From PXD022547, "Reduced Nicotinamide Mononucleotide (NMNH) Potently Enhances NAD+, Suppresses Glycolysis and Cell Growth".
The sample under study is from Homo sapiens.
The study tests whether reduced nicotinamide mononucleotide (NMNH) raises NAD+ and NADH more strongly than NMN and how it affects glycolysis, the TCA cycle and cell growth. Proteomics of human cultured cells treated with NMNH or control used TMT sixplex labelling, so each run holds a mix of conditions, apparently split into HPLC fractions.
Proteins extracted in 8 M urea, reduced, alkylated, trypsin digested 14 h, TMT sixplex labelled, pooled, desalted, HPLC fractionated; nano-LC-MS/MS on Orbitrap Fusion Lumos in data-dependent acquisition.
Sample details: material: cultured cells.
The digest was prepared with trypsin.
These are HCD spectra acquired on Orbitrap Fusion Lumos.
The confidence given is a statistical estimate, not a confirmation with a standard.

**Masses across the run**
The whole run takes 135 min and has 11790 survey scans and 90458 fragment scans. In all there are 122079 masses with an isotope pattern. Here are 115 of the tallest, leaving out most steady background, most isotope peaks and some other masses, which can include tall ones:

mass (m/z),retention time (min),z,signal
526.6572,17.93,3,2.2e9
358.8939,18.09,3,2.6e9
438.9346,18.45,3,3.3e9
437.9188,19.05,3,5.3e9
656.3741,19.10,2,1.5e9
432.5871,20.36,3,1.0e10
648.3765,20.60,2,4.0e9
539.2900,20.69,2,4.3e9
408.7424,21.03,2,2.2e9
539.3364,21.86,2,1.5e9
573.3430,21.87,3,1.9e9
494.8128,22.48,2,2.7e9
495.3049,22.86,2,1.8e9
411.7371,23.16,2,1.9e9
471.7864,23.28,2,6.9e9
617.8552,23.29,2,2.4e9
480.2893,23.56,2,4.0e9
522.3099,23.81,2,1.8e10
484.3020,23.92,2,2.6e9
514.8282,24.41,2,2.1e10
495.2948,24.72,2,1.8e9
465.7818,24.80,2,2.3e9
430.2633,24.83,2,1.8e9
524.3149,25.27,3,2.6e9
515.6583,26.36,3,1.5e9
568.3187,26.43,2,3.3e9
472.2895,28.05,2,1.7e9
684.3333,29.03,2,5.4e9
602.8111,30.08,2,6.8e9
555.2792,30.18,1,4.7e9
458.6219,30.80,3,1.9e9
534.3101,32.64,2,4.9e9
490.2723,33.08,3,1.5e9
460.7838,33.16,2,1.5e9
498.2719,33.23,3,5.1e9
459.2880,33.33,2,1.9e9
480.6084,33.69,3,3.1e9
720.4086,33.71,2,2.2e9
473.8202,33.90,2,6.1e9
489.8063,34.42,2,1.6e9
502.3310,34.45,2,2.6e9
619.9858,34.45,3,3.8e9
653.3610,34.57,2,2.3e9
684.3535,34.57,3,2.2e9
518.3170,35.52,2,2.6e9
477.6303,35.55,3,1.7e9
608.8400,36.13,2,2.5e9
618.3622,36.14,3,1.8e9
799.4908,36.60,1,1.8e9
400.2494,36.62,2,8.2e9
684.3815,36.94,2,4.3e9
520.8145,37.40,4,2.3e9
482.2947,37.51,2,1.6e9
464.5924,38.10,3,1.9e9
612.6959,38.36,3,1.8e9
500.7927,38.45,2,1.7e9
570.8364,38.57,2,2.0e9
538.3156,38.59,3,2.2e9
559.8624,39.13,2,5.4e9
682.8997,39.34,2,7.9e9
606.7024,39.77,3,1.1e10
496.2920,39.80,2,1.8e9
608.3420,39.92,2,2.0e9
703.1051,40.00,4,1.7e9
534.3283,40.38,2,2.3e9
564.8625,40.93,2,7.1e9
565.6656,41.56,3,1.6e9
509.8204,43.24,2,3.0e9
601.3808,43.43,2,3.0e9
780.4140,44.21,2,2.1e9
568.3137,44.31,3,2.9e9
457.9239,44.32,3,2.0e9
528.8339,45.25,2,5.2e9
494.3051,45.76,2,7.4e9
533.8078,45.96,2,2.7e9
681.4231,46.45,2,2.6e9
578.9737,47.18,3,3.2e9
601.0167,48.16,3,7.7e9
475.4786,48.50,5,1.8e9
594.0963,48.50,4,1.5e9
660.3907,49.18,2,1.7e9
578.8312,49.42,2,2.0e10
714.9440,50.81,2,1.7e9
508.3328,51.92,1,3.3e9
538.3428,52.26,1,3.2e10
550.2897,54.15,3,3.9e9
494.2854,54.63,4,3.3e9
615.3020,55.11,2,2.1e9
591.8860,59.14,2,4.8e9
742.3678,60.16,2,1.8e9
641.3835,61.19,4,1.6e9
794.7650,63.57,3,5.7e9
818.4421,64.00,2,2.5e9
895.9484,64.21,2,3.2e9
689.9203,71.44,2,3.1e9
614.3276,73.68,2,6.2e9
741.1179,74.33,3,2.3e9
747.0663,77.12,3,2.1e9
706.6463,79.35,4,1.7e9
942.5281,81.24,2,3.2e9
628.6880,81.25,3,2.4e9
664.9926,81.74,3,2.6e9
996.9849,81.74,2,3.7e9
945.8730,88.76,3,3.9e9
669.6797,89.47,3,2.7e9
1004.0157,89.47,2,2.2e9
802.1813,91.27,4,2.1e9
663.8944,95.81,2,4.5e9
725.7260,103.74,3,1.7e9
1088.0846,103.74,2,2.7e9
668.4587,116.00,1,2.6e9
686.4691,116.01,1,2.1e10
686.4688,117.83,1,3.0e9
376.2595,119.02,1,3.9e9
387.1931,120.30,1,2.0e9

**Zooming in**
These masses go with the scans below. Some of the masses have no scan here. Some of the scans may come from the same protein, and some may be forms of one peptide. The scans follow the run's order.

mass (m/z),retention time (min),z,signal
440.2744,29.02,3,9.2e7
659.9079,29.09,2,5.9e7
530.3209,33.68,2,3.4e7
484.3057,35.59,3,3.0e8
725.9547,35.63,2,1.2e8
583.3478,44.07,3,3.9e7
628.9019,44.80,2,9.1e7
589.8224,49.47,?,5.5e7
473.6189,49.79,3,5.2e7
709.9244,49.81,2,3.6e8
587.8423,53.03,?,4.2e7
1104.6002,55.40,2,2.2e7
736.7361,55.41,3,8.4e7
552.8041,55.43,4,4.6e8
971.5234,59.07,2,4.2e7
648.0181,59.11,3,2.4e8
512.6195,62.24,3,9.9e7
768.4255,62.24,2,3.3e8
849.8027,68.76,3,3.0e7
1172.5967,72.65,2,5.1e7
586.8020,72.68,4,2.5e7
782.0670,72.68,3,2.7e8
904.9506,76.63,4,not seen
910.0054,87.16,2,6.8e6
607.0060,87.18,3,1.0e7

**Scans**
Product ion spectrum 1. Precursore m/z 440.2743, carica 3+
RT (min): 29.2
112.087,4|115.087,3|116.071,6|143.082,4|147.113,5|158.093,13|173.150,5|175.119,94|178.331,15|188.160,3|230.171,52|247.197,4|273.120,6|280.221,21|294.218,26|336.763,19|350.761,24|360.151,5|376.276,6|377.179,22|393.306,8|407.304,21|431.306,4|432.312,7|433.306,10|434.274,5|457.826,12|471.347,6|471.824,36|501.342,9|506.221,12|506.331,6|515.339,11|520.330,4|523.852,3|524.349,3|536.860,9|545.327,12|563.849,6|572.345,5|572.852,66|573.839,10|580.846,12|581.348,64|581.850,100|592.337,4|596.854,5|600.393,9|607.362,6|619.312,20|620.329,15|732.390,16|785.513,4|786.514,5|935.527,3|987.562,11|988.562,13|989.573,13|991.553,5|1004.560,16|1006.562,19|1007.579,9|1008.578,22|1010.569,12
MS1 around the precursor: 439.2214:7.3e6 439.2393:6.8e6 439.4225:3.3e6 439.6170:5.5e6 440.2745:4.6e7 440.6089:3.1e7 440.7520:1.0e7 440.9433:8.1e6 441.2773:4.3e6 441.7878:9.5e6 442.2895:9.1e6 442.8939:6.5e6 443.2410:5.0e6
Ion assignments:
| m/z | ion |
|---|---|
| 175.119 | y1 |
| 572.852 | b6^2 |
| 230.171 | whole tag |
| 471.824 | b4^2 |
| 294.218 | b1^2 |
| 350.761 | b2^2 |
| 377.179 | y3 |
| 407.304 | b3^2 |
| 619.312 | y5 |
| 732.390 | y6 |
| 158.093 | y1-NH3 |
| 506.221 | y4 |
| 515.339 | b5^2 |
| 506.331 | b5-H2O^2 |
| 563.849 | b6-H2O^2 |
| 273.120 | y2-NH3 |
| 434.274 | parent-H2O^3 |
| 360.151 | y3-NH3 |
| 112.087 | imm R-NH3 |
Match: (+229.16)-K(+229.16)ILESDR
Confidence in the match: 0.99
Next best: none in contention

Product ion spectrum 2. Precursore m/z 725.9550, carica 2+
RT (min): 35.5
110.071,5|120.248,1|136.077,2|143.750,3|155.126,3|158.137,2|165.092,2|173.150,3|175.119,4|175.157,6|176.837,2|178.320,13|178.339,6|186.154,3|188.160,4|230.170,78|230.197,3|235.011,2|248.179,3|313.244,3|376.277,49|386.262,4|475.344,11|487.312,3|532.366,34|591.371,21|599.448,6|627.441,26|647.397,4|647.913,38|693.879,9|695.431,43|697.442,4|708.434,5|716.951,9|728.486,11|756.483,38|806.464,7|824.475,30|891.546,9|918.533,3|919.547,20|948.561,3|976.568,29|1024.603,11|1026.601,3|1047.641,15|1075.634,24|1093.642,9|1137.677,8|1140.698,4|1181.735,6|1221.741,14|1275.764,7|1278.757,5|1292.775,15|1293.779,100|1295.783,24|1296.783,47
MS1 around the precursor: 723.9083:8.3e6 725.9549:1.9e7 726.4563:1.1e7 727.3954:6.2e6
Ion assignments:
| m/z | ion |
|---|---|
| 230.170 | whole tag |
| 376.277 | y1 |
| 695.431 | y4 |
| 756.483 | b5 |
| 647.913 | y7^2 |
| 532.366 | y3 |
| 824.475 | y5 |
| 976.568 | b7 |
| 627.441 | b4 |
| 1075.634 | b8 |
| 591.371 | y6^2 |
| 919.547 | b6 |
| 1047.641 | a8 |
| 728.486 | a5 |
| 475.344 | y2 |
| 716.951 | parent-H2O^2 |
| 806.464 | y5-H2O |
| 1181.735 | y6 |
| 599.448 | a4 |
| 697.442 | y8^2 |
| 487.312 | int K(+229.16)E |
| 136.077 | imm Y |
Match: GVLK(+229.16)EYGVK(+229.16)
Confidence in the match: 0.99
Next best: none in contention

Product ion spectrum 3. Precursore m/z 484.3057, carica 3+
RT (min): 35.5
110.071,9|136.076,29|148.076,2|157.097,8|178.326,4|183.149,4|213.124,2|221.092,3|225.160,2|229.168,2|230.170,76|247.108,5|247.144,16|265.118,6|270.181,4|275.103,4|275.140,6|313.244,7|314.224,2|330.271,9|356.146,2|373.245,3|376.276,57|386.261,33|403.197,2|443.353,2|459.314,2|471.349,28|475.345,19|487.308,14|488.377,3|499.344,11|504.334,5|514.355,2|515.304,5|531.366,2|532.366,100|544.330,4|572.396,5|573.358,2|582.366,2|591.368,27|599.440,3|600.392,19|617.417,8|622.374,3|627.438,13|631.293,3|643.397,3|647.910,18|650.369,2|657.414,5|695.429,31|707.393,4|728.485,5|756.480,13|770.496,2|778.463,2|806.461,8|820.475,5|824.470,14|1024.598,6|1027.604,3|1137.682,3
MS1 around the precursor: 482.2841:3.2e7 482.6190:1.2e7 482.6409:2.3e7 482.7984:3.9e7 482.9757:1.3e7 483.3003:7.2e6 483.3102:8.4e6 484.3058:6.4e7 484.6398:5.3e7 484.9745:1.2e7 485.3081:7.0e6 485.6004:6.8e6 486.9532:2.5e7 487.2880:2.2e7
The same neutral mass as scan 2, in a different charge state and at about the same time. The peaks in common include that scan's b5, y1, y2, y3, y4, y5, y6^2 and y7^2.
Ion assignments:
| m/z | ion |
|---|---|
| 532.366 | y3 |
| 230.170 | whole tag |
| 376.276 | y1 |
| 695.429 | y4 |
| 136.076 | imm Y |
| 471.349 | int LK(+229.16) |
| 591.368 | y6^2 |
| 475.345 | y2 |
| 600.392 | int LK(+229.16)E |
| 647.910 | y7^2 |
| 824.470 | y5 |
| 487.308 | int K(+229.16)E |
| 756.480 | b5 |
| 627.438 | b4 |
| 157.097 | b2 |
| 806.461 | y5-H2O |
| 728.485 | a5 |
| 707.393 | int K(+229.16)EYG |
| 270.181 | b3 |
| 599.440 | a4 |
| 221.092 | int YG |
| 459.314 | int K(+229.16)E-CO |
| 582.366 | y6-H2O^2 |
| 314.224 | b4^2 |
| 514.355 | y3-H2O |
| 443.353 | int LK(+229.16)-CO |
| 650.369 | int K(+229.16)EY |
Match: GVLK(+229.16)EYGVK(+229.16)
Confidence in the match: 0.99
Next best: none in contention

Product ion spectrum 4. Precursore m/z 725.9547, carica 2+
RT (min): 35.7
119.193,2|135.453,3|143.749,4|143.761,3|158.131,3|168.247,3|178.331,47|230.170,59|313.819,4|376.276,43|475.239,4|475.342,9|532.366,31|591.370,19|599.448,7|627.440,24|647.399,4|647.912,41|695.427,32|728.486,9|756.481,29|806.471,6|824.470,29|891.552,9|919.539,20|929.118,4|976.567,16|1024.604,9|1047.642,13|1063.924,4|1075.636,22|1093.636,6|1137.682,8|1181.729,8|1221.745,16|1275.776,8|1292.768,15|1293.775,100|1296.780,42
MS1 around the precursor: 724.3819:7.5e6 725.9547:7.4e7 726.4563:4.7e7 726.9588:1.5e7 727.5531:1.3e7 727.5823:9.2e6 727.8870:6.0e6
The same neutral mass as scan 3, in a different charge state and at about the same time. Recurring here: that scan's b5, y1, y2, y3, y4, y5, y6^2 and y7^2.
Ion assignments:
| m/z | ion |
|---|---|
| 230.170 | whole tag |
| 376.276 | y1 |
| 647.912 | y7^2 |
| 695.427 | y4 |
| 532.366 | y3 |
| 756.481 | b5 |
| 824.470 | y5 |
| 627.440 | b4 |
| 1075.636 | b8 |
| 919.539 | b6 |
| 591.370 | y6^2 |
| 976.567 | b7 |
| 1047.642 | a8 |
| 728.486 | a5 |
| 475.342 | y2 |
| 891.552 | a6 |
| 1181.729 | y6 |
| 599.448 | a4 |
| 806.471 | y5-H2O |
Match: GVLK(+229.16)EYGVK(+229.16)
Confidence in the match: 0.99
Next best: none in contention

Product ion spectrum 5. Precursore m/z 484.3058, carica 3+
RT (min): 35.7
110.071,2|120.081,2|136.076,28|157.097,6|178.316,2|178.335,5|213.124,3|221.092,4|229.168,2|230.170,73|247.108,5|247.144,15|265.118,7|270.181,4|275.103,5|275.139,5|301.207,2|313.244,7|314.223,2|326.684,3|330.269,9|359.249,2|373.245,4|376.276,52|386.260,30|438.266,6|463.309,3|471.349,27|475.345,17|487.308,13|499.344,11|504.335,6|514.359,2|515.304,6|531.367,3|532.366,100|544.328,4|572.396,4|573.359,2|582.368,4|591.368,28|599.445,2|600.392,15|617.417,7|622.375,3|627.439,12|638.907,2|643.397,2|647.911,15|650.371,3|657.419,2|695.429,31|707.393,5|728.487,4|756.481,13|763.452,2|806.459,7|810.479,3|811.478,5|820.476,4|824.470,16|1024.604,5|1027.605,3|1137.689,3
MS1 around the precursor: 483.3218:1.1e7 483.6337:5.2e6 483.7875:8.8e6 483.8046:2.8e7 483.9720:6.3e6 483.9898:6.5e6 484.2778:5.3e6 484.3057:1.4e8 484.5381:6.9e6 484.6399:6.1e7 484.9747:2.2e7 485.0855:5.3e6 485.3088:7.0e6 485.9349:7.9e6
Same neutral mass as scan 2, in a different charge state and at about the same time. The peaks in common include that scan's b5, y1, y2, y3, y4, y5, y6^2 and y7^2.
Ion assignments:
| m/z | ion |
|---|---|
| 532.366 | y3 |
| 230.170 | whole tag |
| 376.276 | y1 |
| 695.429 | y4 |
| 591.368 | y6^2 |
| 136.076 | imm Y |
| 471.349 | int LK(+229.16) |
| 475.345 | y2 |
| 824.470 | y5 |
| 647.911 | y7^2 |
| 600.392 | int LK(+229.16)E |
| 756.481 | b5 |
| 487.308 | int K(+229.16)E |
| 627.439 | b4 |
| 806.459 | y5-H2O |
| 157.097 | b2 |
| 707.393 | int K(+229.16)EYG |
| 728.487 | a5 |
| 270.181 | b3 |
| 221.092 | int YG |
| 582.368 | y6-H2O^2 |
| 650.371 | int K(+229.16)EY |
| 599.445 | a4 |
| 638.907 | y7-H2O^2 |
| 514.359 | y3-H2O |
| 763.452 | int LK(+229.16)EY |
| 314.223 | b4^2 |
| 359.249 | y1-NH3 |
Match: GVLK(+229.16)EYGVK(+229.16)
Confidence in the match: 0.99
Next best: none in contention

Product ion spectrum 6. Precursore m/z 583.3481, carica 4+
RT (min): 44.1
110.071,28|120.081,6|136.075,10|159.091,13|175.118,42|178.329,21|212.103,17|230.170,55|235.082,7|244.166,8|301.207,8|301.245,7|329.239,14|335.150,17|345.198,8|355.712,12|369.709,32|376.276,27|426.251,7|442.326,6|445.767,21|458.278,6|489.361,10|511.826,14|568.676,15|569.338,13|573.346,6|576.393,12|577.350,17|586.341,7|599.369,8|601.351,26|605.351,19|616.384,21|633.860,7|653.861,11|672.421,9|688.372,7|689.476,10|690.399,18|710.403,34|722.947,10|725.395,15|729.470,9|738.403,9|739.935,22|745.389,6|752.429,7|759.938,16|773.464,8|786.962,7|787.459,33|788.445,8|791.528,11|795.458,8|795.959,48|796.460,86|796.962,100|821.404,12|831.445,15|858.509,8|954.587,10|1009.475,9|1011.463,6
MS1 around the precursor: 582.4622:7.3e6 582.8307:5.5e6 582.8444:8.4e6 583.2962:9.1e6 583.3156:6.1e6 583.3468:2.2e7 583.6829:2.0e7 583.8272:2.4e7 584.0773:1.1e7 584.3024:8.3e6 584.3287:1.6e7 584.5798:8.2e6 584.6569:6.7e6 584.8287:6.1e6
Ion assignments:
| m/z | ion |
|---|---|
| 230.170 | whole tag |
| 369.709 | b5^2 |
| 110.071 | imm H |
| 376.276 | y1 |
| 601.351 | b4 |
| 739.935 | y9^2 |
| 690.399 | y8^2 |
| 511.826 | y5^2 |
| 569.338 | y6^2 |
| 738.403 | b5 |
| 301.207 | b1 |
| 633.860 | y7^2 |
| 426.251 | b6^2 |
Match: (+229.16)-AQTAHIVLEDGTK(+229.16)MK(+229.16) at M+1
Confidence in the match: 0.90
Next best: none in contention

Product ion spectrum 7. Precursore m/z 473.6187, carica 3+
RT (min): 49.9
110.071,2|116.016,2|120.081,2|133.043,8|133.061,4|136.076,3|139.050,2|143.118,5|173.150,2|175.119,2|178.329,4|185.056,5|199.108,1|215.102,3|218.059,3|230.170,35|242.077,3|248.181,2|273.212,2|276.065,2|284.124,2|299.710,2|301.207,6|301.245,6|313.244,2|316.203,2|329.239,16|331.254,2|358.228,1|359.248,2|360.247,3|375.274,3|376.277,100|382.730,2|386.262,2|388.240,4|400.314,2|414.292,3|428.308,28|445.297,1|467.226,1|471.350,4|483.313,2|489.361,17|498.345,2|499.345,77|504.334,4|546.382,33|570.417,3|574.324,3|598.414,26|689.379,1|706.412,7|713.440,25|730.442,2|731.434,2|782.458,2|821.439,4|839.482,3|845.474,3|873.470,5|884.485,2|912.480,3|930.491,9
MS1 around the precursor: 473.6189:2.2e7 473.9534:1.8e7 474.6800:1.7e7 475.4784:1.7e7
Ion assignments:
| m/z | ion |
|---|---|
| 376.277 | y1 |
| 499.345 | b3 |
| 230.170 | whole tag |
| 546.382 | y3 |
| 428.308 | b2 |
| 598.414 | b4 |
| 713.440 | b5 |
| 489.361 | y2 |
| 329.239 | b1 |
| 930.491 | b7 |
| 133.043 | imm C(cam) |
| 706.412 | y4 |
| 301.245 | a1 |
| 873.470 | b6 |
| 821.439 | y5 |
| 471.350 | a3 |
| 845.474 | a6 |
| 912.480 | b7-H2O |
| 570.417 | a4 |
| 218.059 | int C(+57.02)G |
| 215.102 | int VD |
| 276.065 | int DC(+57.02) |
| 359.248 | y1-NH3 |
| 400.314 | a2 |
| 689.379 | y4-NH3 |
Match: (+229.16)-VVAVDC(+57.02)GIK(+229.16)
Confidence in the match: 0.99
Next best: none in contention

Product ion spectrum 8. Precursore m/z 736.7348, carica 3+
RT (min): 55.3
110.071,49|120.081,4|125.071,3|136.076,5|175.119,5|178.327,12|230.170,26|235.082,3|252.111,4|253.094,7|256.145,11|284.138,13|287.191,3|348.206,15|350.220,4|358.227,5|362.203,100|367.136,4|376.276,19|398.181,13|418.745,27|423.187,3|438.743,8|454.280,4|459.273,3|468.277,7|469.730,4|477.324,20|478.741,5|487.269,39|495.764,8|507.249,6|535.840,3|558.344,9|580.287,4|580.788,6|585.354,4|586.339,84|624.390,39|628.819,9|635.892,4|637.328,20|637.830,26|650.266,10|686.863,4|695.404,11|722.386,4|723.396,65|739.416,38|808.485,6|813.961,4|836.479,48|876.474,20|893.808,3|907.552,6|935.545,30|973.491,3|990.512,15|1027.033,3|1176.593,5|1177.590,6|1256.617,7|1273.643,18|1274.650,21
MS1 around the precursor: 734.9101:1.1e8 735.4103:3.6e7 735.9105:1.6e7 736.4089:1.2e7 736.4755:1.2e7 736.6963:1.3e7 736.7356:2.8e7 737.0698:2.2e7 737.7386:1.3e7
Ion assignments:
| m/z | ion |
|---|---|
| 362.203 | b5^2 |
| 586.339 | b4 |
| 723.396 | b5 |
| 110.071 | imm H |
| 836.479 | b6 |
| 624.390 | y3 |
| 487.269 | b3 |
| 739.416 | y4 |
| 935.545 | b7 |
| 418.745 | b6^2 |
| 637.830 | y8^2+i |
| 230.170 | whole tag |
| 1274.650 | y8+i |
| 637.328 | y8^2 |
| 876.474 | y5 |
| 477.324 | y2 |
| 376.276 | y1 |
| 1273.643 | y8 |
| 990.512 | y6 |
| 284.138 | int PW |
| 398.181 | int PWN |
| 695.404 | a5 |
| 256.145 | int PW-CO |
| 650.266 | int PWNHD |
| 628.819 | y8-NH3^2 |
| 558.344 | a4 |
| 438.743 | y5^2 |
| 495.764 | y6^2 |
| 253.094 | int HD |
| 468.277 | b7^2 |
| 1256.617 | y8-NH3 |
| 907.552 | a7 |
| 808.485 | a6 |
| 1177.590 | y7+i |
| 358.227 | b2 |
| 1176.593 | y7 |
| 350.220 | int VHL |
| 252.111 | int NH |
| 367.136 | int NHD |
| 686.863 | y9^2 |
| 120.081 | imm F |
| 580.287 | y7-NH3^2 |
| 722.386 | y4-NH3 |
| 973.491 | y6-NH3 |
| 287.191 | b1 |
| 459.273 | a3 |
Match: (+229.16)-GAEVHLVPWNHDFTK(+229.16)
Confidence in the match: 0.99
Next best: none in contention

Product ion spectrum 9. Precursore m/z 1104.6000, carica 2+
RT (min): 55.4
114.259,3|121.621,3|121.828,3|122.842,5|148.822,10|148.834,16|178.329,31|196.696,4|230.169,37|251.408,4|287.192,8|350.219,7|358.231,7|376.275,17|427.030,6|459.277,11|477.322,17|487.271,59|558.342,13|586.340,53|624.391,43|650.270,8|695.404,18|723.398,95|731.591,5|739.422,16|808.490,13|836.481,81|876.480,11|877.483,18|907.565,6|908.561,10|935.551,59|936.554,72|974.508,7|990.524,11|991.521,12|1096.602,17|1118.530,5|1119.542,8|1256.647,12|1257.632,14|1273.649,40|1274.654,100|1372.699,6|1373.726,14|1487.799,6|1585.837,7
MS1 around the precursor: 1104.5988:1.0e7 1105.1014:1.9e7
The same neutral mass as scan 8, at another charge and at about the same time. Recurring here: scan 8's b7, y1, y2, y3, y4, y5, y6 and y8.
Ion assignments:
| m/z | ion |
|---|---|
| 723.398 | b5 |
| 836.481 | b6 |
| 487.271 | b3 |
| 935.551 | b7 |
| 586.340 | b4 |
| 624.391 | y3 |
| 1273.649 | y8 |
| 230.169 | whole tag |
| 695.404 | a5 |
| 477.322 | y2 |
| 376.275 | y1 |
| 739.422 | y4 |
| 808.490 | a6 |
| 558.342 | a4 |
| 991.521 | y6+i |
| 876.480 | y5 |
| 459.277 | a3 |
| 990.524 | y6 |
| 650.270 | int PWNHD |
| 287.192 | b1 |
| 358.231 | b2 |
| 350.219 | int VHL |
Match: (+229.16)-GAEVHLVPWNHDFTK(+229.16)
Confidence in the match: 0.99
Next best: none in contention

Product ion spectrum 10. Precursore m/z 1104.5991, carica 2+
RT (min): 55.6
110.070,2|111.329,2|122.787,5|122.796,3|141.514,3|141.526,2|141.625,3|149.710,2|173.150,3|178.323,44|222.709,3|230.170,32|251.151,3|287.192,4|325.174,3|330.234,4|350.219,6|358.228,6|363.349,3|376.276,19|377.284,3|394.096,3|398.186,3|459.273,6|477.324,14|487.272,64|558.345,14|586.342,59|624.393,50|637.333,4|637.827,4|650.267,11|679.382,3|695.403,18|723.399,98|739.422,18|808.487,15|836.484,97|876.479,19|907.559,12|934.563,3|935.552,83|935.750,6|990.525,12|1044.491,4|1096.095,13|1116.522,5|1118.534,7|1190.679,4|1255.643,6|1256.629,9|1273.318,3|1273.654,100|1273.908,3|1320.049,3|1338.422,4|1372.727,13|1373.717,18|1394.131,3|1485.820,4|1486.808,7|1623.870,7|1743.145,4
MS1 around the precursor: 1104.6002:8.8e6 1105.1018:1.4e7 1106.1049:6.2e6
Same neutral mass as scan 8, at another charge and at about the same time. Recurring here: scan 8's y1, y2, y3, y4, y5, y6, y8 and y8^2.
Ion assignments:
| m/z | ion |
|---|---|
| 1273.654 | y8 |
| 723.399 | b5 |
| 836.484 | b6 |
| 935.552 | b7 |
| 487.272 | b3 |
| 586.342 | b4 |
| 624.393 | y3 |
| 230.170 | whole tag |
| 876.479 | y5 |
| 376.276 | y1 |
| 695.403 | a5 |
| 739.422 | y4 |
| 808.487 | a6 |
| 477.324 | y2 |
| 558.345 | a4 |
| 1096.095 | parent-NH3^2 |
| 1372.727 | y9 |
| 990.525 | y6 |
| 907.559 | a7 |
| 650.267 | int PWNHD |
| 1256.629 | y8-NH3 |
| 358.228 | b2 |
| 459.273 | a3 |
| 1255.643 | y8-H2O |
| 350.219 | int VHL |
| 287.192 | b1 |
| 330.234 | a2 |
| 1485.820 | y10 |
| 637.333 | y8^2 |
| 398.186 | int PWN |
| 251.151 | int HL |
| 110.070 | imm H |
Match: (+229.16)-GAEVHLVPWNHDFTK(+229.16)
Confidence in the match: 0.99
Next best: none in contention

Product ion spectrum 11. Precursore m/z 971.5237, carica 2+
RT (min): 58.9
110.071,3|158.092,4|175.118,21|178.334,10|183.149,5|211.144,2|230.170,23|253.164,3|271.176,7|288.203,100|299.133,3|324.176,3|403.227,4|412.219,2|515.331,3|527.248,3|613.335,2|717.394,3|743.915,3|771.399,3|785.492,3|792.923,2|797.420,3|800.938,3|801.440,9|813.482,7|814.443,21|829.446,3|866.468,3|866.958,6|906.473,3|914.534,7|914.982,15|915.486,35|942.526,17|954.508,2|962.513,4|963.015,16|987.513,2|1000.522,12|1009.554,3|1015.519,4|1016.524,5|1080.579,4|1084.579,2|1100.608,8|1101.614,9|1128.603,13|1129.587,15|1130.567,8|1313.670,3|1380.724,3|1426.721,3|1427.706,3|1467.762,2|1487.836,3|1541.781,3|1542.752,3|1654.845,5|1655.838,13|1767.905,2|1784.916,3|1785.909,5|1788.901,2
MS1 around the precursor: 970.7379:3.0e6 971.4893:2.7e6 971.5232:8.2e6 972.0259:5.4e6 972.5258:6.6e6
Ion assignments:
| m/z | ion |
|---|---|
| 288.203 | y2 |
| 230.170 | whole tag |
| 814.443 | y7 |
| 175.118 | y1 |
| 942.526 | b6 |
| 963.015 | parent-NH3^2 |
| 914.982 | y13^2 |
| 1128.603 | b7 |
| 1000.522 | y8 |
| 1101.614 | a7+i |
| 1100.608 | a7 |
| 813.482 | b5 |
| 271.176 | y2-NH3 |
| 914.534 | a6 |
| 1016.524 | int PMNK(+229.16)EW+i |
| 183.149 | a2 |
| 1654.845 | b12 |
| 1015.519 | int PMNK(+229.16)EW |
| 403.227 | y3 |
| 962.513 | parent-H2O^2 |
| 158.092 | y1-NH3 |
| 906.473 | y13-NH3^2 |
| 800.938 | y11^2 |
| 1426.721 | b10 |
| 829.446 | int PMNK(+229.16)E |
| 866.468 | y12^2 |
| 785.492 | a5 |
| 324.176 | b3-H2O |
| 743.915 | y10^2 |
| 797.420 | y7-NH3 |
| 299.133 | int PSN |
| 527.248 | int PSNLD |
| 717.394 | y6 |
| 211.144 | b2 |
| 412.219 | int PSNL |
| 1767.905 | b13 |
| 613.335 | b8^2 |
Match: LPMNK(+229.16)EWPSNLDLR
Confidence in the match: 0.99
Next best: none in contention

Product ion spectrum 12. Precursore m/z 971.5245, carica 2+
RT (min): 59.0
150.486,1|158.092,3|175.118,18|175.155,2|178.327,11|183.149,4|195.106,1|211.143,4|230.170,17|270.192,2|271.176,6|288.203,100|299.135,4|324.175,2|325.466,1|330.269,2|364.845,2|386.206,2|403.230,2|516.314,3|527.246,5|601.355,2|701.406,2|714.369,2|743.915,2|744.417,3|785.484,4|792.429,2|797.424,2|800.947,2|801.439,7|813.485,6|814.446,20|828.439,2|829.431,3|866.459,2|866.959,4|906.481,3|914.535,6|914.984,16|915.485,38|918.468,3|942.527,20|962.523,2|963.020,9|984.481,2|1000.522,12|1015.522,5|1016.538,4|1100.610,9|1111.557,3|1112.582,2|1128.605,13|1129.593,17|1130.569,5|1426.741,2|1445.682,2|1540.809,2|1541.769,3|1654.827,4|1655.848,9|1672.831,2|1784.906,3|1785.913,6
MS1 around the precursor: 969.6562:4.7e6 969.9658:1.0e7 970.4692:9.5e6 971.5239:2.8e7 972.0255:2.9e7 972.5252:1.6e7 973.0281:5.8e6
The same precursor as scan 11 and at about the same time. Shared peaks include scan 11's y2, y3, y7, y8, y10^2, y11^2, y12^2 and y13^2.
Ion assignments:
| m/z | ion |
|---|---|
| 288.203 | y2 |
| 814.446 | y7 |
| 942.527 | b6 |
| 175.118 | y1 |
| 230.170 | whole tag |
| 914.984 | y13^2 |
| 1128.605 | b7 |
| 1000.522 | y8 |
| 963.020 | parent-NH3^2 |
| 1100.610 | a7 |
| 271.176 | y2-NH3 |
| 914.535 | a6 |
| 813.485 | b5 |
| 527.246 | int PSNLD |
| 1015.522 | int PMNK(+229.16)EW |
| 183.149 | a2 |
| 211.143 | b2 |
| 866.959 | y12^2+i |
| 299.135 | int PSN |
| 1111.557 | y9-H2O |
| 158.092 | y1-NH3 |
| 744.417 | y10^2+i |
| 516.314 | y4 |
| 403.230 | y3 |
| 1426.741 | b10 |
| 324.175 | b3-H2O |
| 866.459 | y12^2 |
| 800.947 | y11^2 |
| 962.523 | parent-H2O^2 |
| 743.915 | y10^2 |
| 797.424 | y7-NH3 |
| 792.429 | y11-NH3^2 |
| 601.355 | int NK(+229.16)E |
| 386.206 | y3-NH3 |
| 270.192 | y2-H2O |
Match: LPMNK(+229.16)EWPSNLDLR
Confidence in the match: 0.99
Next best: none in contention

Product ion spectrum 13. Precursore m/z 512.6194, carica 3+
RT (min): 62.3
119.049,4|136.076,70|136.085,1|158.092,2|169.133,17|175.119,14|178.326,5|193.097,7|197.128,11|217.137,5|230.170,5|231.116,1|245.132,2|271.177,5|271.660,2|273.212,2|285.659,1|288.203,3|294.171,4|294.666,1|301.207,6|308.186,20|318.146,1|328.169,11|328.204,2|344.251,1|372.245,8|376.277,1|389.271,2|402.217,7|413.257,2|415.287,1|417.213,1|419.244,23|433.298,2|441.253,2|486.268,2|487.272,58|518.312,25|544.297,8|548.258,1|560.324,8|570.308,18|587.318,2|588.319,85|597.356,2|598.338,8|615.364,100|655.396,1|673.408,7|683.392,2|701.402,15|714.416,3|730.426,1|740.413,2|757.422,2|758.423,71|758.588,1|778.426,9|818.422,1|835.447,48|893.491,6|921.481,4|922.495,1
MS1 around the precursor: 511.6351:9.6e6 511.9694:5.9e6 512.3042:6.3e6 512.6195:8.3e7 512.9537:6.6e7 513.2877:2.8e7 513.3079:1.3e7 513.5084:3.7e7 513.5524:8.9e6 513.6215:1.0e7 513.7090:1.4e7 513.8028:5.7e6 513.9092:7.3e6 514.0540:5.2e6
Ion assignments:
| m/z | ion |
|---|---|
| 615.364 | y5 |
| 588.319 | b4 |
| 758.423 | b6 |
| 136.076 | imm Y |
| 487.272 | b3 |
| 835.447 | y7 |
| 518.312 | y4 |
| 419.244 | y3 |
| 308.186 | y5^2 |
| 570.308 | b4-H2O |
| 169.133 | int PV-CO |
| 701.402 | b5 |
| 175.119 | y1 |
| 197.128 | int PV |
| 328.169 | int PVM |
| 778.426 | y6 |
| 372.245 | b2 |
| 560.324 | a4 |
| 598.338 | y5-NH3 |
| 673.408 | a5 |
| 402.217 | y3-NH3 |
| 893.491 | a7 |
| 301.207 | b1 |
| 217.137 | int MI-CO |
| 230.170 | whole tag |
| 271.177 | y2-NH3 |
| 921.481 | b7 |
| 288.203 | y2 |
| 683.392 | b5-H2O |
| 273.212 | a1 |
| 245.132 | int MI |
| 158.092 | y1-NH3 |
| 441.253 | int PVMI |
| 740.413 | b6-H2O |
| 344.251 | a2 |
| 818.422 | y7-NH3 |
| 231.116 | int VM |
| 318.146 | int GYP |
| 417.213 | int GYPV |
| 730.426 | a6 |
Match: (+229.16)-AADTIGYPVMIR
Confidence in the match: 0.99
Next best: none in contention

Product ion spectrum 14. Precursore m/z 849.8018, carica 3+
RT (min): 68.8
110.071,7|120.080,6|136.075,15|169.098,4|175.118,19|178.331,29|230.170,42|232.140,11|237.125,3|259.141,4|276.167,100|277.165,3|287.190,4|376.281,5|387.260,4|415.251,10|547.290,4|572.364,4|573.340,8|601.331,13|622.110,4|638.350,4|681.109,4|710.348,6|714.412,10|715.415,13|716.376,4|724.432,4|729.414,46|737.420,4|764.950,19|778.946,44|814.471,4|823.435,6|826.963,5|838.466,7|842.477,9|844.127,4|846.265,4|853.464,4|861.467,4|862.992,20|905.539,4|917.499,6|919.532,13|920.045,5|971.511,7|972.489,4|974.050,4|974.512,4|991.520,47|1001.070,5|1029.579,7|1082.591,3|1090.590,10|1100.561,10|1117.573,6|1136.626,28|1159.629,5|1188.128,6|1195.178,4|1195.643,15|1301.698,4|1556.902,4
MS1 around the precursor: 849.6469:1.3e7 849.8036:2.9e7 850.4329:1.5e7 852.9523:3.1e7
Ion assignments:
| m/z | ion |
|---|---|
| 276.167 | y2 |
| 991.520 | y9 |
| 729.414 | b8^2 |
| 778.946 | b9^2 |
| 230.170 | whole tag |
| 1136.626 | b16^2 |
| 862.992 | b11^2 |
| 175.118 | y1 |
| 136.075 | imm Y |
| 715.415 | y11-H2O^2 |
| 601.331 | b3 |
| 919.532 | b12^2 |
| 714.412 | b4 |
| 1100.561 | b7 |
| 415.251 | b2 |
| 1090.590 | y10 |
| 842.477 | b5 |
| 573.340 | a3 |
| 1029.579 | b14^2 |
| 971.511 | b6 |
| 917.499 | y14^2 |
| 710.348 | y6 |
| 823.435 | y7 |
| 1001.070 | b13^2 |
| 1556.902 | b9 |
| 974.050 | y15^2 |
| 844.127 | parent-NH3^3 |
| 974.512 | y9-NH3 |
| 287.190 | b1 |
| 853.464 | y13^2 |
| 259.141 | y2-NH3 |
| 724.432 | y11^2 |
| 387.260 | a2 |
| 169.098 | int PA |
| 547.290 | y5 |
| 237.125 | y4-NH3^2 |
Match: (+229.16)-GQWLQEEK(+229.16)VPAIYGVDTR
Confidence in the match: 0.99
Next best: none in contention

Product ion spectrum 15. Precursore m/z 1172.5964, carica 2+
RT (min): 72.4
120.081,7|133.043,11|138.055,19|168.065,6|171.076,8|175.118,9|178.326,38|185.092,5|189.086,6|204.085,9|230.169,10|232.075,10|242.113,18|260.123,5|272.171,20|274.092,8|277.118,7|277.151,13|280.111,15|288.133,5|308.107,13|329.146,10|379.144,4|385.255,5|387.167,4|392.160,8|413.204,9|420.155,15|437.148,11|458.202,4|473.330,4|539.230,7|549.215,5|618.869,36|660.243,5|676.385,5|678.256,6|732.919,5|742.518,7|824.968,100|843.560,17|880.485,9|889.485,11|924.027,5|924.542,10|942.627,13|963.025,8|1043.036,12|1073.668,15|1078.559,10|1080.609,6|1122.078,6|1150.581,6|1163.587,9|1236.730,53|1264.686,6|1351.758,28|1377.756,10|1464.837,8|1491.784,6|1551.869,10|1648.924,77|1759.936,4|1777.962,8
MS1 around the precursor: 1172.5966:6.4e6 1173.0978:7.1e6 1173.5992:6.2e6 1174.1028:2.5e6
Ion assignments:
| m/z | ion |
|---|---|
| 824.968 | y12^2 |
| 1648.924 | y12 |
| 1236.730 | y8 |
| 1351.758 | y9 |
| 272.171 | y2 |
| 242.113 | b3-H2O |
| 843.560 | y5 |
| 280.111 | int C(+57.02)F-CO |
| 1073.668 | y7 |
| 420.155 | b4 |
| 942.627 | y6 |
| 308.107 | int C(+57.02)F |
| 1043.036 | y15^2 |
| 133.043 | imm C(cam) |
| 437.148 | int C(+57.02)FE |
| 889.485 | y13^2 |
| 1078.559 | y16^2 |
| 230.169 | whole tag |
| 1551.869 | y11 |
| 232.075 | int AC(+57.02) |
| 880.485 | y13-H2O^2 |
| 413.204 | int PSLD |
| 1163.587 | parent-H2O^2 |
| 175.118 | y1 |
| 171.076 | b2-H2O |
| 963.025 | y14^2 |
| 392.160 | a4 |
| 1464.837 | y10 |
| 1777.962 | y13 |
| 277.118 | int FE |
| 742.518 | y4 |
| 120.081 | imm F |
| 678.256 | b6-H2O |
| 189.086 | b2 |
| 1122.078 | y17^2 |
| 732.919 | y10^2 |
| 676.385 | y9^2 |
| 185.092 | int PS |
| 385.255 | y3 |
| 260.123 | b3 |
| 549.215 | b5-H2O |
| 1759.936 | y13-H2O |
| 379.144 | int AC(+57.02)F |
Match: TSAC(+57.02)FEPSLDYMVTK(+229.16)IPR
Confidence in the match: 0.99
Next best: none in contention

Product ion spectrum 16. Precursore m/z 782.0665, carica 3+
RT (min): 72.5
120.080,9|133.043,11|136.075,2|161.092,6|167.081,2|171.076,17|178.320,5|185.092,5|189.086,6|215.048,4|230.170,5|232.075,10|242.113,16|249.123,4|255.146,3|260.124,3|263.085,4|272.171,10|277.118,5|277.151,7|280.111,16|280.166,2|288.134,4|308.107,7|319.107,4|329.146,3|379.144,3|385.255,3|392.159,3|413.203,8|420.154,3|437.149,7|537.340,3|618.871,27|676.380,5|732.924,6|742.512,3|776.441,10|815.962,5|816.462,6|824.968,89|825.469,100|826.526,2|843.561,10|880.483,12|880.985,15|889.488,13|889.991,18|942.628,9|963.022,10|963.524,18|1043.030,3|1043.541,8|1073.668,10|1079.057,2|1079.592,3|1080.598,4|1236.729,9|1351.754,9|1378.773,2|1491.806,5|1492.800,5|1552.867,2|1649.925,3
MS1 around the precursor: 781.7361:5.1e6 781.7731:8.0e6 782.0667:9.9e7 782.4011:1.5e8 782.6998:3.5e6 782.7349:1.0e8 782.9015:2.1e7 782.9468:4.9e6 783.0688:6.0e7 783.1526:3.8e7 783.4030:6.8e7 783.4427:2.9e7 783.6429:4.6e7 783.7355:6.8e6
The same neutral mass as scan 15, at another charge and at about the same time. Recurring here: that scan's y8, y9, y9^2, y10^2, y12^2, y13^2, y14^2 and y15^2.
Ion assignments:
| m/z | ion |
|---|---|
| 825.469 | y12^2+i |
| 824.968 | y12^2 |
| 618.871 | y8^2 |
| 963.524 | y14^2+i |
| 889.991 | y13^2+i |
| 171.076 | b2-H2O |
| 280.111 | int C(+57.02)F-CO |
| 242.113 | b3-H2O |
| 880.985 | y13-H2O^2+i |
| 889.488 | y13^2 |
| 880.483 | y13-H2O^2 |
| 133.043 | imm C(cam) |
| 272.171 | y2 |
| 963.022 | y14^2 |
| 776.441 | y11^2 |
| 1073.668 | y7 |
| 843.561 | y5 |
| 232.075 | int AC(+57.02) |
| 120.080 | imm F |
| 942.628 | y6 |
| 1351.754 | y9 |
| 1236.729 | y8 |
| 413.203 | int PSLD |
| 1043.541 | y15^2+i |
| 308.107 | int C(+57.02)F |
| 437.149 | int C(+57.02)FE |
| 189.086 | b2 |
| 732.924 | y10^2 |
| 161.092 | a2 |
| 816.462 | y12-NH3^2 |
| 230.170 | whole tag |
| 277.118 | int FE |
| 676.380 | y9^2 |
| 815.962 | y12-H2O^2 |
| 185.092 | int PS |
| 249.123 | int FE-CO |
| 319.107 | int SAC(+57.02) |
| 1043.030 | y15^2 |
| 742.512 | y4 |
| 255.146 | y2-NH3 |
| 385.255 | y3 |
| 379.144 | int AC(+57.02)F |
| 420.154 | b4 |
| 392.159 | a4 |
| 260.124 | b3 |
| 537.340 | y7^2 |
| 136.075 | imm Y |
| 826.526 | y5-NH3 |
| 167.081 | int PS-H2O |
Match: TSAC(+57.02)FEPSLDYMVTK(+229.16)IPR
Confidence in the match: 0.99
Next best: none in contention

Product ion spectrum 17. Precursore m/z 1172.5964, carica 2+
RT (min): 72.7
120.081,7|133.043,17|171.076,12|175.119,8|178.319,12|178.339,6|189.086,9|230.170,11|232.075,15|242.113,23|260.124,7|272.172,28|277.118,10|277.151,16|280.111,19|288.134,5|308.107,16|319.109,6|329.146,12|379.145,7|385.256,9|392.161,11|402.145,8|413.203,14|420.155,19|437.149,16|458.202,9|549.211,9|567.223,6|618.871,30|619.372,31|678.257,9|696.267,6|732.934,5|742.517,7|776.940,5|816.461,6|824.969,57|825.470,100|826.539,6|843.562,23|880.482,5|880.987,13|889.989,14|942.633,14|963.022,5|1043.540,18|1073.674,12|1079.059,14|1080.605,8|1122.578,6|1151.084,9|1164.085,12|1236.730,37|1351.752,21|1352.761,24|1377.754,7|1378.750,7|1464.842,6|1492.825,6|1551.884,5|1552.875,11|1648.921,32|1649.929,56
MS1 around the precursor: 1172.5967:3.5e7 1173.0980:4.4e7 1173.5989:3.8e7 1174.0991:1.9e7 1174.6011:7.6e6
Same precursor as scan 15 and at about the same time. Recurring here: scan 15's y8, y9, y10, y10^2, y11, y12, y12^2 and y14^2.
Ion assignments:
| m/z | ion |
|---|---|
| 825.470 | y12^2+i |
| 824.969 | y12^2 |
| 1649.929 | y12+i |
| 1236.730 | y8 |
| 1648.921 | y12 |
| 272.172 | y2 |
| 1352.761 | y9+i |
| 843.562 | y5 |
| 242.113 | b3-H2O |
| 1351.752 | y9 |
| 420.155 | b4 |
| 280.111 | int C(+57.02)F-CO |
| 133.043 | imm C(cam) |
| 308.107 | int C(+57.02)F |
| 437.149 | int C(+57.02)FE |
| 232.075 | int AC(+57.02) |
| 942.633 | y6 |
| 413.203 | int PSLD |
| 880.987 | y13-NH3^2 |
| 171.076 | b2-H2O |
| 1164.085 | parent-NH3^2 |
| 1073.674 | y7 |
| 230.170 | whole tag |
| 392.161 | a4 |
| 277.118 | int FE |
| 385.256 | y3 |
| 549.211 | b5-H2O |
| 678.257 | b6-H2O |
| 189.086 | b2 |
| 175.119 | y1 |
| 402.145 | b4-H2O |
| 742.517 | y4 |
| 379.145 | int AC(+57.02)F |
| 120.081 | imm F |
| 260.124 | b3 |
| 319.109 | int SAC(+57.02) |
| 1464.842 | y10 |
| 567.223 | b5 |
| 816.461 | y12-NH3^2 |
| 826.539 | y5-NH3 |
| 696.267 | b6 |
| 880.482 | y13-H2O^2 |
| 963.022 | y14^2 |
| 1551.884 | y11 |
| 732.934 | y10^2 |
Match: TSAC(+57.02)FEPSLDYMVTK(+229.16)IPR
Confidence in the match: 0.99
Next best: none in contention

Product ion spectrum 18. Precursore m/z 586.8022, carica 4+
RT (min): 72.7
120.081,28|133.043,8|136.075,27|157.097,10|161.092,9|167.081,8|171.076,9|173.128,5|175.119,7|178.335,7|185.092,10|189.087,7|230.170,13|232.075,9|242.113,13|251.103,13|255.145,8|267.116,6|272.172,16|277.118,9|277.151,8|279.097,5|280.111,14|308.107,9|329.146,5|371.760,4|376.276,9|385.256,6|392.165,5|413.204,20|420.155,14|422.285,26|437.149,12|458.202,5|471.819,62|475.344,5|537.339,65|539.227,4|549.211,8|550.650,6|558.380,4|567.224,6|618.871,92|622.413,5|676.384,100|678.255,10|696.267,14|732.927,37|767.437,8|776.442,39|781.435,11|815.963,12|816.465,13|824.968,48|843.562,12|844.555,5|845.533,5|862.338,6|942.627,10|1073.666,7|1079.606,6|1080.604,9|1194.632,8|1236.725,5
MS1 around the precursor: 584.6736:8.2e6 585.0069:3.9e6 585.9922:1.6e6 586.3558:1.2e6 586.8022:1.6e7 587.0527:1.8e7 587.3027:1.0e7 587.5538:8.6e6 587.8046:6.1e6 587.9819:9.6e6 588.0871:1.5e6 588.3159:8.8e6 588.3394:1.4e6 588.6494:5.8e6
Same neutral mass as scan 15, in a different charge state and at about the same time. Recurring here: scan 15's y3, y5, y6, y7, y8, y9^2, y10^2 and y12^2.
Ion assignments:
| m/z | ion |
|---|---|
| 676.384 | y9^2 |
| 618.871 | y8^2 |
| 537.339 | y7^2 |
| 471.819 | y6^2 |
| 824.968 | y12^2 |
| 776.442 | y11^2 |
| 732.927 | y10^2 |
| 120.081 | imm F |
| 136.075 | imm Y |
| 422.285 | y5^2 |
| 413.204 | int PSLD |
| 272.172 | y2 |
| 280.111 | int C(+57.02)F-CO |
| 696.267 | b6 |
| 420.155 | b4 |
| 230.170 | whole tag |
| 816.465 | y12-H2O^2+i |
| 251.103 | int DY-CO |
| 242.113 | b3-H2O |
| 437.149 | int C(+57.02)FE |
| 843.562 | y5 |
| 815.963 | y12-H2O^2 |
| 678.255 | b6-H2O |
| 157.097 | int PS-CO |
| 942.627 | y6 |
| 185.092 | int PS |
| 308.107 | int C(+57.02)F |
| 161.092 | a2 |
| 277.118 | int FE |
| 171.076 | b2-H2O |
| 232.075 | int AC(+57.02) |
| 133.043 | imm C(cam) |
| 255.145 | y2-NH3 |
| 767.437 | y11-H2O^2 |
| 549.211 | b5-H2O |
| 167.081 | int PS-H2O |
| 1073.666 | y7 |
| 175.119 | y1 |
| 189.087 | b2 |
| 567.224 | b5 |
| 862.338 | b8-H2O |
| 385.256 | y3 |
| 1236.725 | y8 |
| 279.097 | int DY |
| 371.760 | y4^2 |
| 558.380 | int VTK(+229.16) |
| 539.227 | a5 |
Match: TSAC(+57.02)FEPSLDYMVTK(+229.16)IPR
Confidence in the match: 0.99
Next best: none in contention

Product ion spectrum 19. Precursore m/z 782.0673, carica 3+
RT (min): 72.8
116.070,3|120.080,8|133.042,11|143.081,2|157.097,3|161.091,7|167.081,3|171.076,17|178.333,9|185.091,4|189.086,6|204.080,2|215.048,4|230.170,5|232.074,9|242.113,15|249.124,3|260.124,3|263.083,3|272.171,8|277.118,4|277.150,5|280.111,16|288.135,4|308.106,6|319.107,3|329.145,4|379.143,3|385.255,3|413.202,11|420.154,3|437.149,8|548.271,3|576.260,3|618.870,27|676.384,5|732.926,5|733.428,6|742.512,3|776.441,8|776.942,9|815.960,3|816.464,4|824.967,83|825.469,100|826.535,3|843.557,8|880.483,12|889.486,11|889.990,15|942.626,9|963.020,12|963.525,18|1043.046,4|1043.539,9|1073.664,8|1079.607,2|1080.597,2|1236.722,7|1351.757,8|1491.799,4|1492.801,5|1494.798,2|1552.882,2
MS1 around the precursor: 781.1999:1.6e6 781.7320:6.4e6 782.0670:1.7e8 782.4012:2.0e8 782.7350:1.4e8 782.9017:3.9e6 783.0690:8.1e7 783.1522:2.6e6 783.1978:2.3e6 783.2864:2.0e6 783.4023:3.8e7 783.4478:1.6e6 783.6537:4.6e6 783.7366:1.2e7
Same neutral mass as scan 18, in a different charge state and at about the same time. The peaks in common include scan 18's y6, y7, y8, y8^2, y9^2, y10^2, y11^2 and y12^2.
Ion assignments:
| m/z | ion |
|---|---|
| 825.469 | y12^2+i |
| 824.967 | y12^2 |
| 618.870 | y8^2 |
| 963.525 | y14^2+i |
| 171.076 | b2-H2O |
| 280.111 | int C(+57.02)F-CO |
| 889.990 | y13^2+i |
| 242.113 | b3-H2O |
| 880.483 | y13-H2O^2 |
| 963.020 | y14^2 |
| 889.486 | y13^2 |
| 413.202 | int PSLD |
| 133.042 | imm C(cam) |
| 1043.539 | y15^2+i |
| 232.074 | int AC(+57.02) |
| 776.942 | y11^2+i |
| 942.626 | y6 |
| 776.441 | y11^2 |
| 120.080 | imm F |
| 272.171 | y2 |
| 1351.757 | y9 |
| 1073.664 | y7 |
| 437.149 | int C(+57.02)FE |
| 843.557 | y5 |
| 1236.722 | y8 |
| 161.091 | a2 |
| 189.086 | b2 |
| 308.106 | int C(+57.02)F |
| 733.428 | y10^2+i |
| 230.170 | whole tag |
| 676.384 | y9^2 |
| 732.926 | y10^2 |
| 277.118 | int FE |
| 816.464 | y12-H2O^2+i |
| 185.091 | int PS |
| 1043.046 | y15^2 |
| 742.512 | y4 |
| 420.154 | b4 |
| 157.097 | int PS-CO |
| 826.535 | y5-NH3 |
| 385.255 | y3 |
| 249.124 | int FE-CO |
| 379.143 | int AC(+57.02)F |
| 815.960 | y12-H2O^2 |
| 319.107 | int SAC(+57.02) |
| 260.124 | b3 |
| 167.081 | int PS-H2O |
| 204.080 | int AC(+57.02)-CO |
Match: TSAC(+57.02)FEPSLDYMVTK(+229.16)IPR
Confidence in the match: 0.99
Next best: none in contention

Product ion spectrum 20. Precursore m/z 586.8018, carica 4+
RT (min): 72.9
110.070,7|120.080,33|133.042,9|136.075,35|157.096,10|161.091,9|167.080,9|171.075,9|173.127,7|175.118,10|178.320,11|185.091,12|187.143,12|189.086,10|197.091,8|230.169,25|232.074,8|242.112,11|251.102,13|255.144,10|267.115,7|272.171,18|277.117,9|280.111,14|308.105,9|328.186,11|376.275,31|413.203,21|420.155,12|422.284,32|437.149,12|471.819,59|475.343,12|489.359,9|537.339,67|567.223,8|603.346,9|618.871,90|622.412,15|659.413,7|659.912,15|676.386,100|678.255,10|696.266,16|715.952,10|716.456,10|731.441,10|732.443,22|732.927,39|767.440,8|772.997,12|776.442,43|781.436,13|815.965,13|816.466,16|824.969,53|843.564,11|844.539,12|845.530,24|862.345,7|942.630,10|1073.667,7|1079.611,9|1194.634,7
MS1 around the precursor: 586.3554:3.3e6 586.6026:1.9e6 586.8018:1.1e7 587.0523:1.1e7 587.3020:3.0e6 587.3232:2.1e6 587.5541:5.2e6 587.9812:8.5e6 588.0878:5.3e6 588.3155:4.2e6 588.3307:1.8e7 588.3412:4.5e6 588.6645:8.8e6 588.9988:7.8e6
The same neutral mass as scan 15, at another charge and at about the same time. The peaks in common include scan 15's y1, y2, y5, y6, y7, y9^2, y10^2 and y12^2.
Ion assignments:
| m/z | ion |
|---|---|
| 676.386 | y9^2 |
| 618.871 | y8^2 |
| 537.339 | y7^2 |
| 471.819 | y6^2 |
| 824.969 | y12^2 |
| 776.442 | y11^2 |
| 732.927 | y10^2 |
| 136.075 | imm Y |
| 120.080 | imm F |
| 422.284 | y5^2 |
| 230.169 | whole tag |
| 413.203 | int PSLD |
| 272.171 | y2 |
| 816.466 | y12-H2O^2+i |
| 696.266 | b6 |
| 280.111 | int C(+57.02)F-CO |
| 815.965 | y12-H2O^2 |
| 185.091 | int PS |
| 420.155 | b4 |
| 437.149 | int C(+57.02)FE |
| 242.112 | b3-H2O |
| 843.564 | y5 |
| 942.630 | y6 |
| 255.144 | y2-NH3 |
| 175.118 | y1 |
| 189.086 | b2 |
| 157.096 | int PS-CO |
| 678.255 | b6-H2O |
| 161.091 | a2 |
| 133.042 | imm C(cam) |
| 277.117 | int FE |
| 167.080 | int PS-H2O |
| 171.075 | b2-H2O |
| 308.105 | int C(+57.02)F |
| 767.440 | y11-H2O^2 |
| 232.074 | int AC(+57.02) |
| 567.223 | b5 |
| 1073.667 | y7 |
| 862.345 | b8-H2O |
Match: TSAC(+57.02)FEPSLDYMVTK(+229.16)IPR
Confidence in the match: 0.99
Next best: none in contention

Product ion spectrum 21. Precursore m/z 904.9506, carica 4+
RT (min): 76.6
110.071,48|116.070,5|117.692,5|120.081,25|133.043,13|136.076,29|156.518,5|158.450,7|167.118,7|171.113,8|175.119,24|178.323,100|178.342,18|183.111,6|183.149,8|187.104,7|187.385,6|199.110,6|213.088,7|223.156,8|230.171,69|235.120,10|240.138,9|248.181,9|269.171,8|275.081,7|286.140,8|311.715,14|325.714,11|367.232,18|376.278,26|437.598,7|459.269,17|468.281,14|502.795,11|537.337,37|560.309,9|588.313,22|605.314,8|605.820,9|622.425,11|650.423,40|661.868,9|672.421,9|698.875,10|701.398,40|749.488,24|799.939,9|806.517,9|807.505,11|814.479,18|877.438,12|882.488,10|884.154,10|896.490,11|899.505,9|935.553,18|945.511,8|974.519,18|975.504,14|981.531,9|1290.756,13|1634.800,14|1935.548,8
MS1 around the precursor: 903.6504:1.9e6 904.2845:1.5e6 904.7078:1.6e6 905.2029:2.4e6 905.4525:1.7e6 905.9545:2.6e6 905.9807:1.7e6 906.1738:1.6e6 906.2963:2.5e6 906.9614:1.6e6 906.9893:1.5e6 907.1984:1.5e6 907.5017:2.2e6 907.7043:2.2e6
Ion assignments:
| m/z | ion |
|---|---|
| 230.171 | whole tag |
| 110.071 | imm H |
| 701.398 | y6 |
| 650.423 | b4 |
| 537.337 | b3 |
| 136.076 | imm Y |
| 120.081 | imm F |
| 749.488 | b5 |
| 175.119 | y1 |
| 588.313 | y5 |
| 814.479 | y7 |
| 935.553 | b7 |
| 974.519 | y8 |
| 367.232 | b1 |
| 459.269 | y4 |
| 1634.800 | y14-CH4SO |
| 468.281 | b7^2 |
| 133.043 | imm C(cam) |
| 325.714 | b4^2 |
| 622.425 | a4 |
| 882.488 | b14-H2O^2 |
| 235.120 | int HP |
| 806.517 | b6 |
| 661.868 | b10^2 |
| 605.820 | b9^2+i |
| 269.171 | b3^2 |
| 171.113 | int LG |
| 286.140 | int VGE |
| 605.314 | b9^2 |
| 275.081 | int C(+57.02)N |
| 199.110 | int PT |
Match: (+229.16)-HLGIVGEC(+57.02)NIQFALHPTSM(+15.99)EYC(+57.02)IIEVNAR
Confidence in the match: 0.99
Next best: none in contention

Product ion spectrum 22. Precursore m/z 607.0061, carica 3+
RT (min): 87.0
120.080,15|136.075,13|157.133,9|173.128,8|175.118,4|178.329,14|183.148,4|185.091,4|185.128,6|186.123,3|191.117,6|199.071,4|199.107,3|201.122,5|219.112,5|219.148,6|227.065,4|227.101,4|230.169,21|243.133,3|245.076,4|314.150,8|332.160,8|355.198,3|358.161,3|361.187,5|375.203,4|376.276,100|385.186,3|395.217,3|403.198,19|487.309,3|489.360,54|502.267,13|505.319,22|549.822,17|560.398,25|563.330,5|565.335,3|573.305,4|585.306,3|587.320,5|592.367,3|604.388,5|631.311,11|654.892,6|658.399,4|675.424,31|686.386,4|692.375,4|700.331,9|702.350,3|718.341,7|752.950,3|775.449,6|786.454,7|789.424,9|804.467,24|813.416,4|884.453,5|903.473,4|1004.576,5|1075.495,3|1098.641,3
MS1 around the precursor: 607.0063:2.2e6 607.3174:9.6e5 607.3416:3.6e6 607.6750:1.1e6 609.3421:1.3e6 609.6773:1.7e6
Ion assignments:
| m/z | ion |
|---|---|
| 376.276 | y1 |
| 489.360 | y2 |
| 675.424 | y4 |
| 560.398 | y3 |
| 804.467 | y5 |
| 230.169 | whole tag |
| 403.198 | int APSF |
| 120.080 | imm F |
| 502.267 | int PSFAV |
| 631.311 | int PSFAVE |
| 157.133 | a2 |
| 332.160 | int PSF |
| 173.128 | int SI-CO |
| 314.150 | int PSF-H2O |
| 786.454 | y5-H2O |
| 191.117 | int FA-CO |
| 185.128 | b2 |
| 219.112 | int FA |
| 884.453 | b9-H2O |
| 1004.576 | y7 |
| 201.122 | int SI |
| 587.320 | b6 |
| 686.386 | b7 |
| 658.399 | y4-NH3 |
| 227.065 | int ED-H2O |
| 185.091 | int PS |
| 245.076 | int ED |
| 358.161 | int IED |
| 243.133 | int IE |
Match: IAPSFAVESIEDALK(+229.16)
Confidence in the match: 0.99
Next best: none in contention

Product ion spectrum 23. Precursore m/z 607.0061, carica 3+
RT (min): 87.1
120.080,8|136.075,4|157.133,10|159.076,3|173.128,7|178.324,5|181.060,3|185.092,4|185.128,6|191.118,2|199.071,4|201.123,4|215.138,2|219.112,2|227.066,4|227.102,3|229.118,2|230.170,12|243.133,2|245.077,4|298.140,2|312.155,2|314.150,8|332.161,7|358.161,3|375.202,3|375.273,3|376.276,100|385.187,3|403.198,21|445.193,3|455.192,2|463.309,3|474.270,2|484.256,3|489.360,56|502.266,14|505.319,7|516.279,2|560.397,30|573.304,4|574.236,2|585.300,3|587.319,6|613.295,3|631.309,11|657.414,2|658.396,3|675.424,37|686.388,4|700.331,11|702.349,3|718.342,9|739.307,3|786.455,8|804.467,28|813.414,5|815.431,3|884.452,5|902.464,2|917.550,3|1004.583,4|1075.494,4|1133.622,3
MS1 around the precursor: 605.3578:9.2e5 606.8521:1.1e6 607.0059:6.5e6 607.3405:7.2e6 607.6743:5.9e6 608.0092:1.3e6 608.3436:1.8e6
The same precursor as scan 22 and at about the same time. Shared peaks include that scan's b6, b7, y1, y2, y3, y4, y5 and y7.
Ion assignments:
| m/z | ion |
|---|---|
| 376.276 | y1 |
| 489.360 | y2 |
| 675.424 | y4 |
| 560.397 | y3 |
| 804.467 | y5 |
| 403.198 | int APSF |
| 502.266 | int PSFAV |
| 230.170 | whole tag |
| 631.309 | int PSFAVE |
| 157.133 | a2 |
| 314.150 | int PSF-H2O |
| 786.455 | y5-H2O |
| 120.080 | imm F |
| 173.128 | int SI-CO |
| 332.161 | int PSF |
| 185.128 | b2 |
| 587.319 | b6 |
| 884.452 | b9-H2O |
| 201.123 | int SI |
| 1004.583 | y7 |
| 686.388 | b7 |
| 185.092 | int PS |
| 245.077 | int ED |
| 227.066 | int ED-H2O |
| 658.396 | y4-NH3 |
| 815.431 | b8 |
| 1133.622 | y8 |
| 917.550 | y6 |
| 358.161 | int IED |
| 445.193 | int SIED |
| 219.112 | int FA |
| 191.118 | int FA-CO |
| 516.279 | b5 |
| 902.464 | b9 |
| 657.414 | y4-H2O |
| 215.138 | int IE-CO |
| 229.118 | int VE |
| 243.133 | int IE |
Match: IAPSFAVESIEDALK(+229.16)
Confidence in the match: 0.99
Next best: none in contention

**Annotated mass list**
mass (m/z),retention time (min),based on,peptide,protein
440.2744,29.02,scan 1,(+229.16)-K(+229.16)ILESDR,CPS1
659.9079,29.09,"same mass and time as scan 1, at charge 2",(+229.16)-K(+229.16)ILESDR,CPS1
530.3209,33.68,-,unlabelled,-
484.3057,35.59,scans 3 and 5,GVLK(+229.16)EYGVK(+229.16),CPS1
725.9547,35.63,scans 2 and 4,GVLK(+229.16)EYGVK(+229.16),CPS1
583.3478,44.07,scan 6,(+229.16)-AQTAHIVLEDGTK(+229.16)MK(+229.16) at M+1,CPS1
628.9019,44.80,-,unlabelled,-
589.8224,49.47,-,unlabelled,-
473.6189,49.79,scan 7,(+229.16)-VVAVDC(+57.02)GIK(+229.16),CPS1
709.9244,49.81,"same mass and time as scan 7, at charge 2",(+229.16)-VVAVDC(+57.02)GIK(+229.16),CPS1
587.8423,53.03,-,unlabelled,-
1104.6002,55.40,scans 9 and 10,(+229.16)-GAEVHLVPWNHDFTK(+229.16),CPS1
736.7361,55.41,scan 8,(+229.16)-GAEVHLVPWNHDFTK(+229.16),CPS1
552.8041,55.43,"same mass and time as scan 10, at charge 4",(+229.16)-GAEVHLVPWNHDFTK(+229.16),CPS1
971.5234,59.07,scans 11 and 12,LPMNK(+229.16)EWPSNLDLR,CPS1
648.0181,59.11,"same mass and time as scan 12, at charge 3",LPMNK(+229.16)EWPSNLDLR,CPS1
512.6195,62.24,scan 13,(+229.16)-AADTIGYPVMIR,CPS1
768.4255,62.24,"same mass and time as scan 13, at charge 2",(+229.16)-AADTIGYPVMIR,CPS1
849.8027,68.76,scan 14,(+229.16)-GQWLQEEK(+229.16)VPAIYGVDTR,CPS1
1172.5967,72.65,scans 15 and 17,TSAC(+57.02)FEPSLDYMVTK(+229.16)IPR,CPS1
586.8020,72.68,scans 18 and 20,TSAC(+57.02)FEPSLDYMVTK(+229.16)IPR,CPS1
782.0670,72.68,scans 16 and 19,TSAC(+57.02)FEPSLDYMVTK(+229.16)IPR,CPS1
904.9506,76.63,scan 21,(+229.16)-HLGIVGEC(+57.02)NIQFALHPTSM(+15.99)EYC(+57.02)IIEVNAR,CPS1
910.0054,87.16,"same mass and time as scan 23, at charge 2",IAPSFAVESIEDALK(+229.16),CPS1
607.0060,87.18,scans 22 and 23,IAPSFAVESIEDALK(+229.16),CPS1

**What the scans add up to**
- Scans 1, 2, 3, 4, 5, 6, 7, 8, 9, 10, 11, 12, 13, 14, 15, 16, 17, 18, 19, 20, 21, 22 and 23: 11 peptides of Carbamoyl-phosphate synthase [ammonia], mitochondrial (CPS1, P31327). These scans cover residues 43-57, 150-167, 220-228, 239-253, 280-286, 524-532, 561-587, 690-718, 758-775 and 827-840 of its 1500 residues.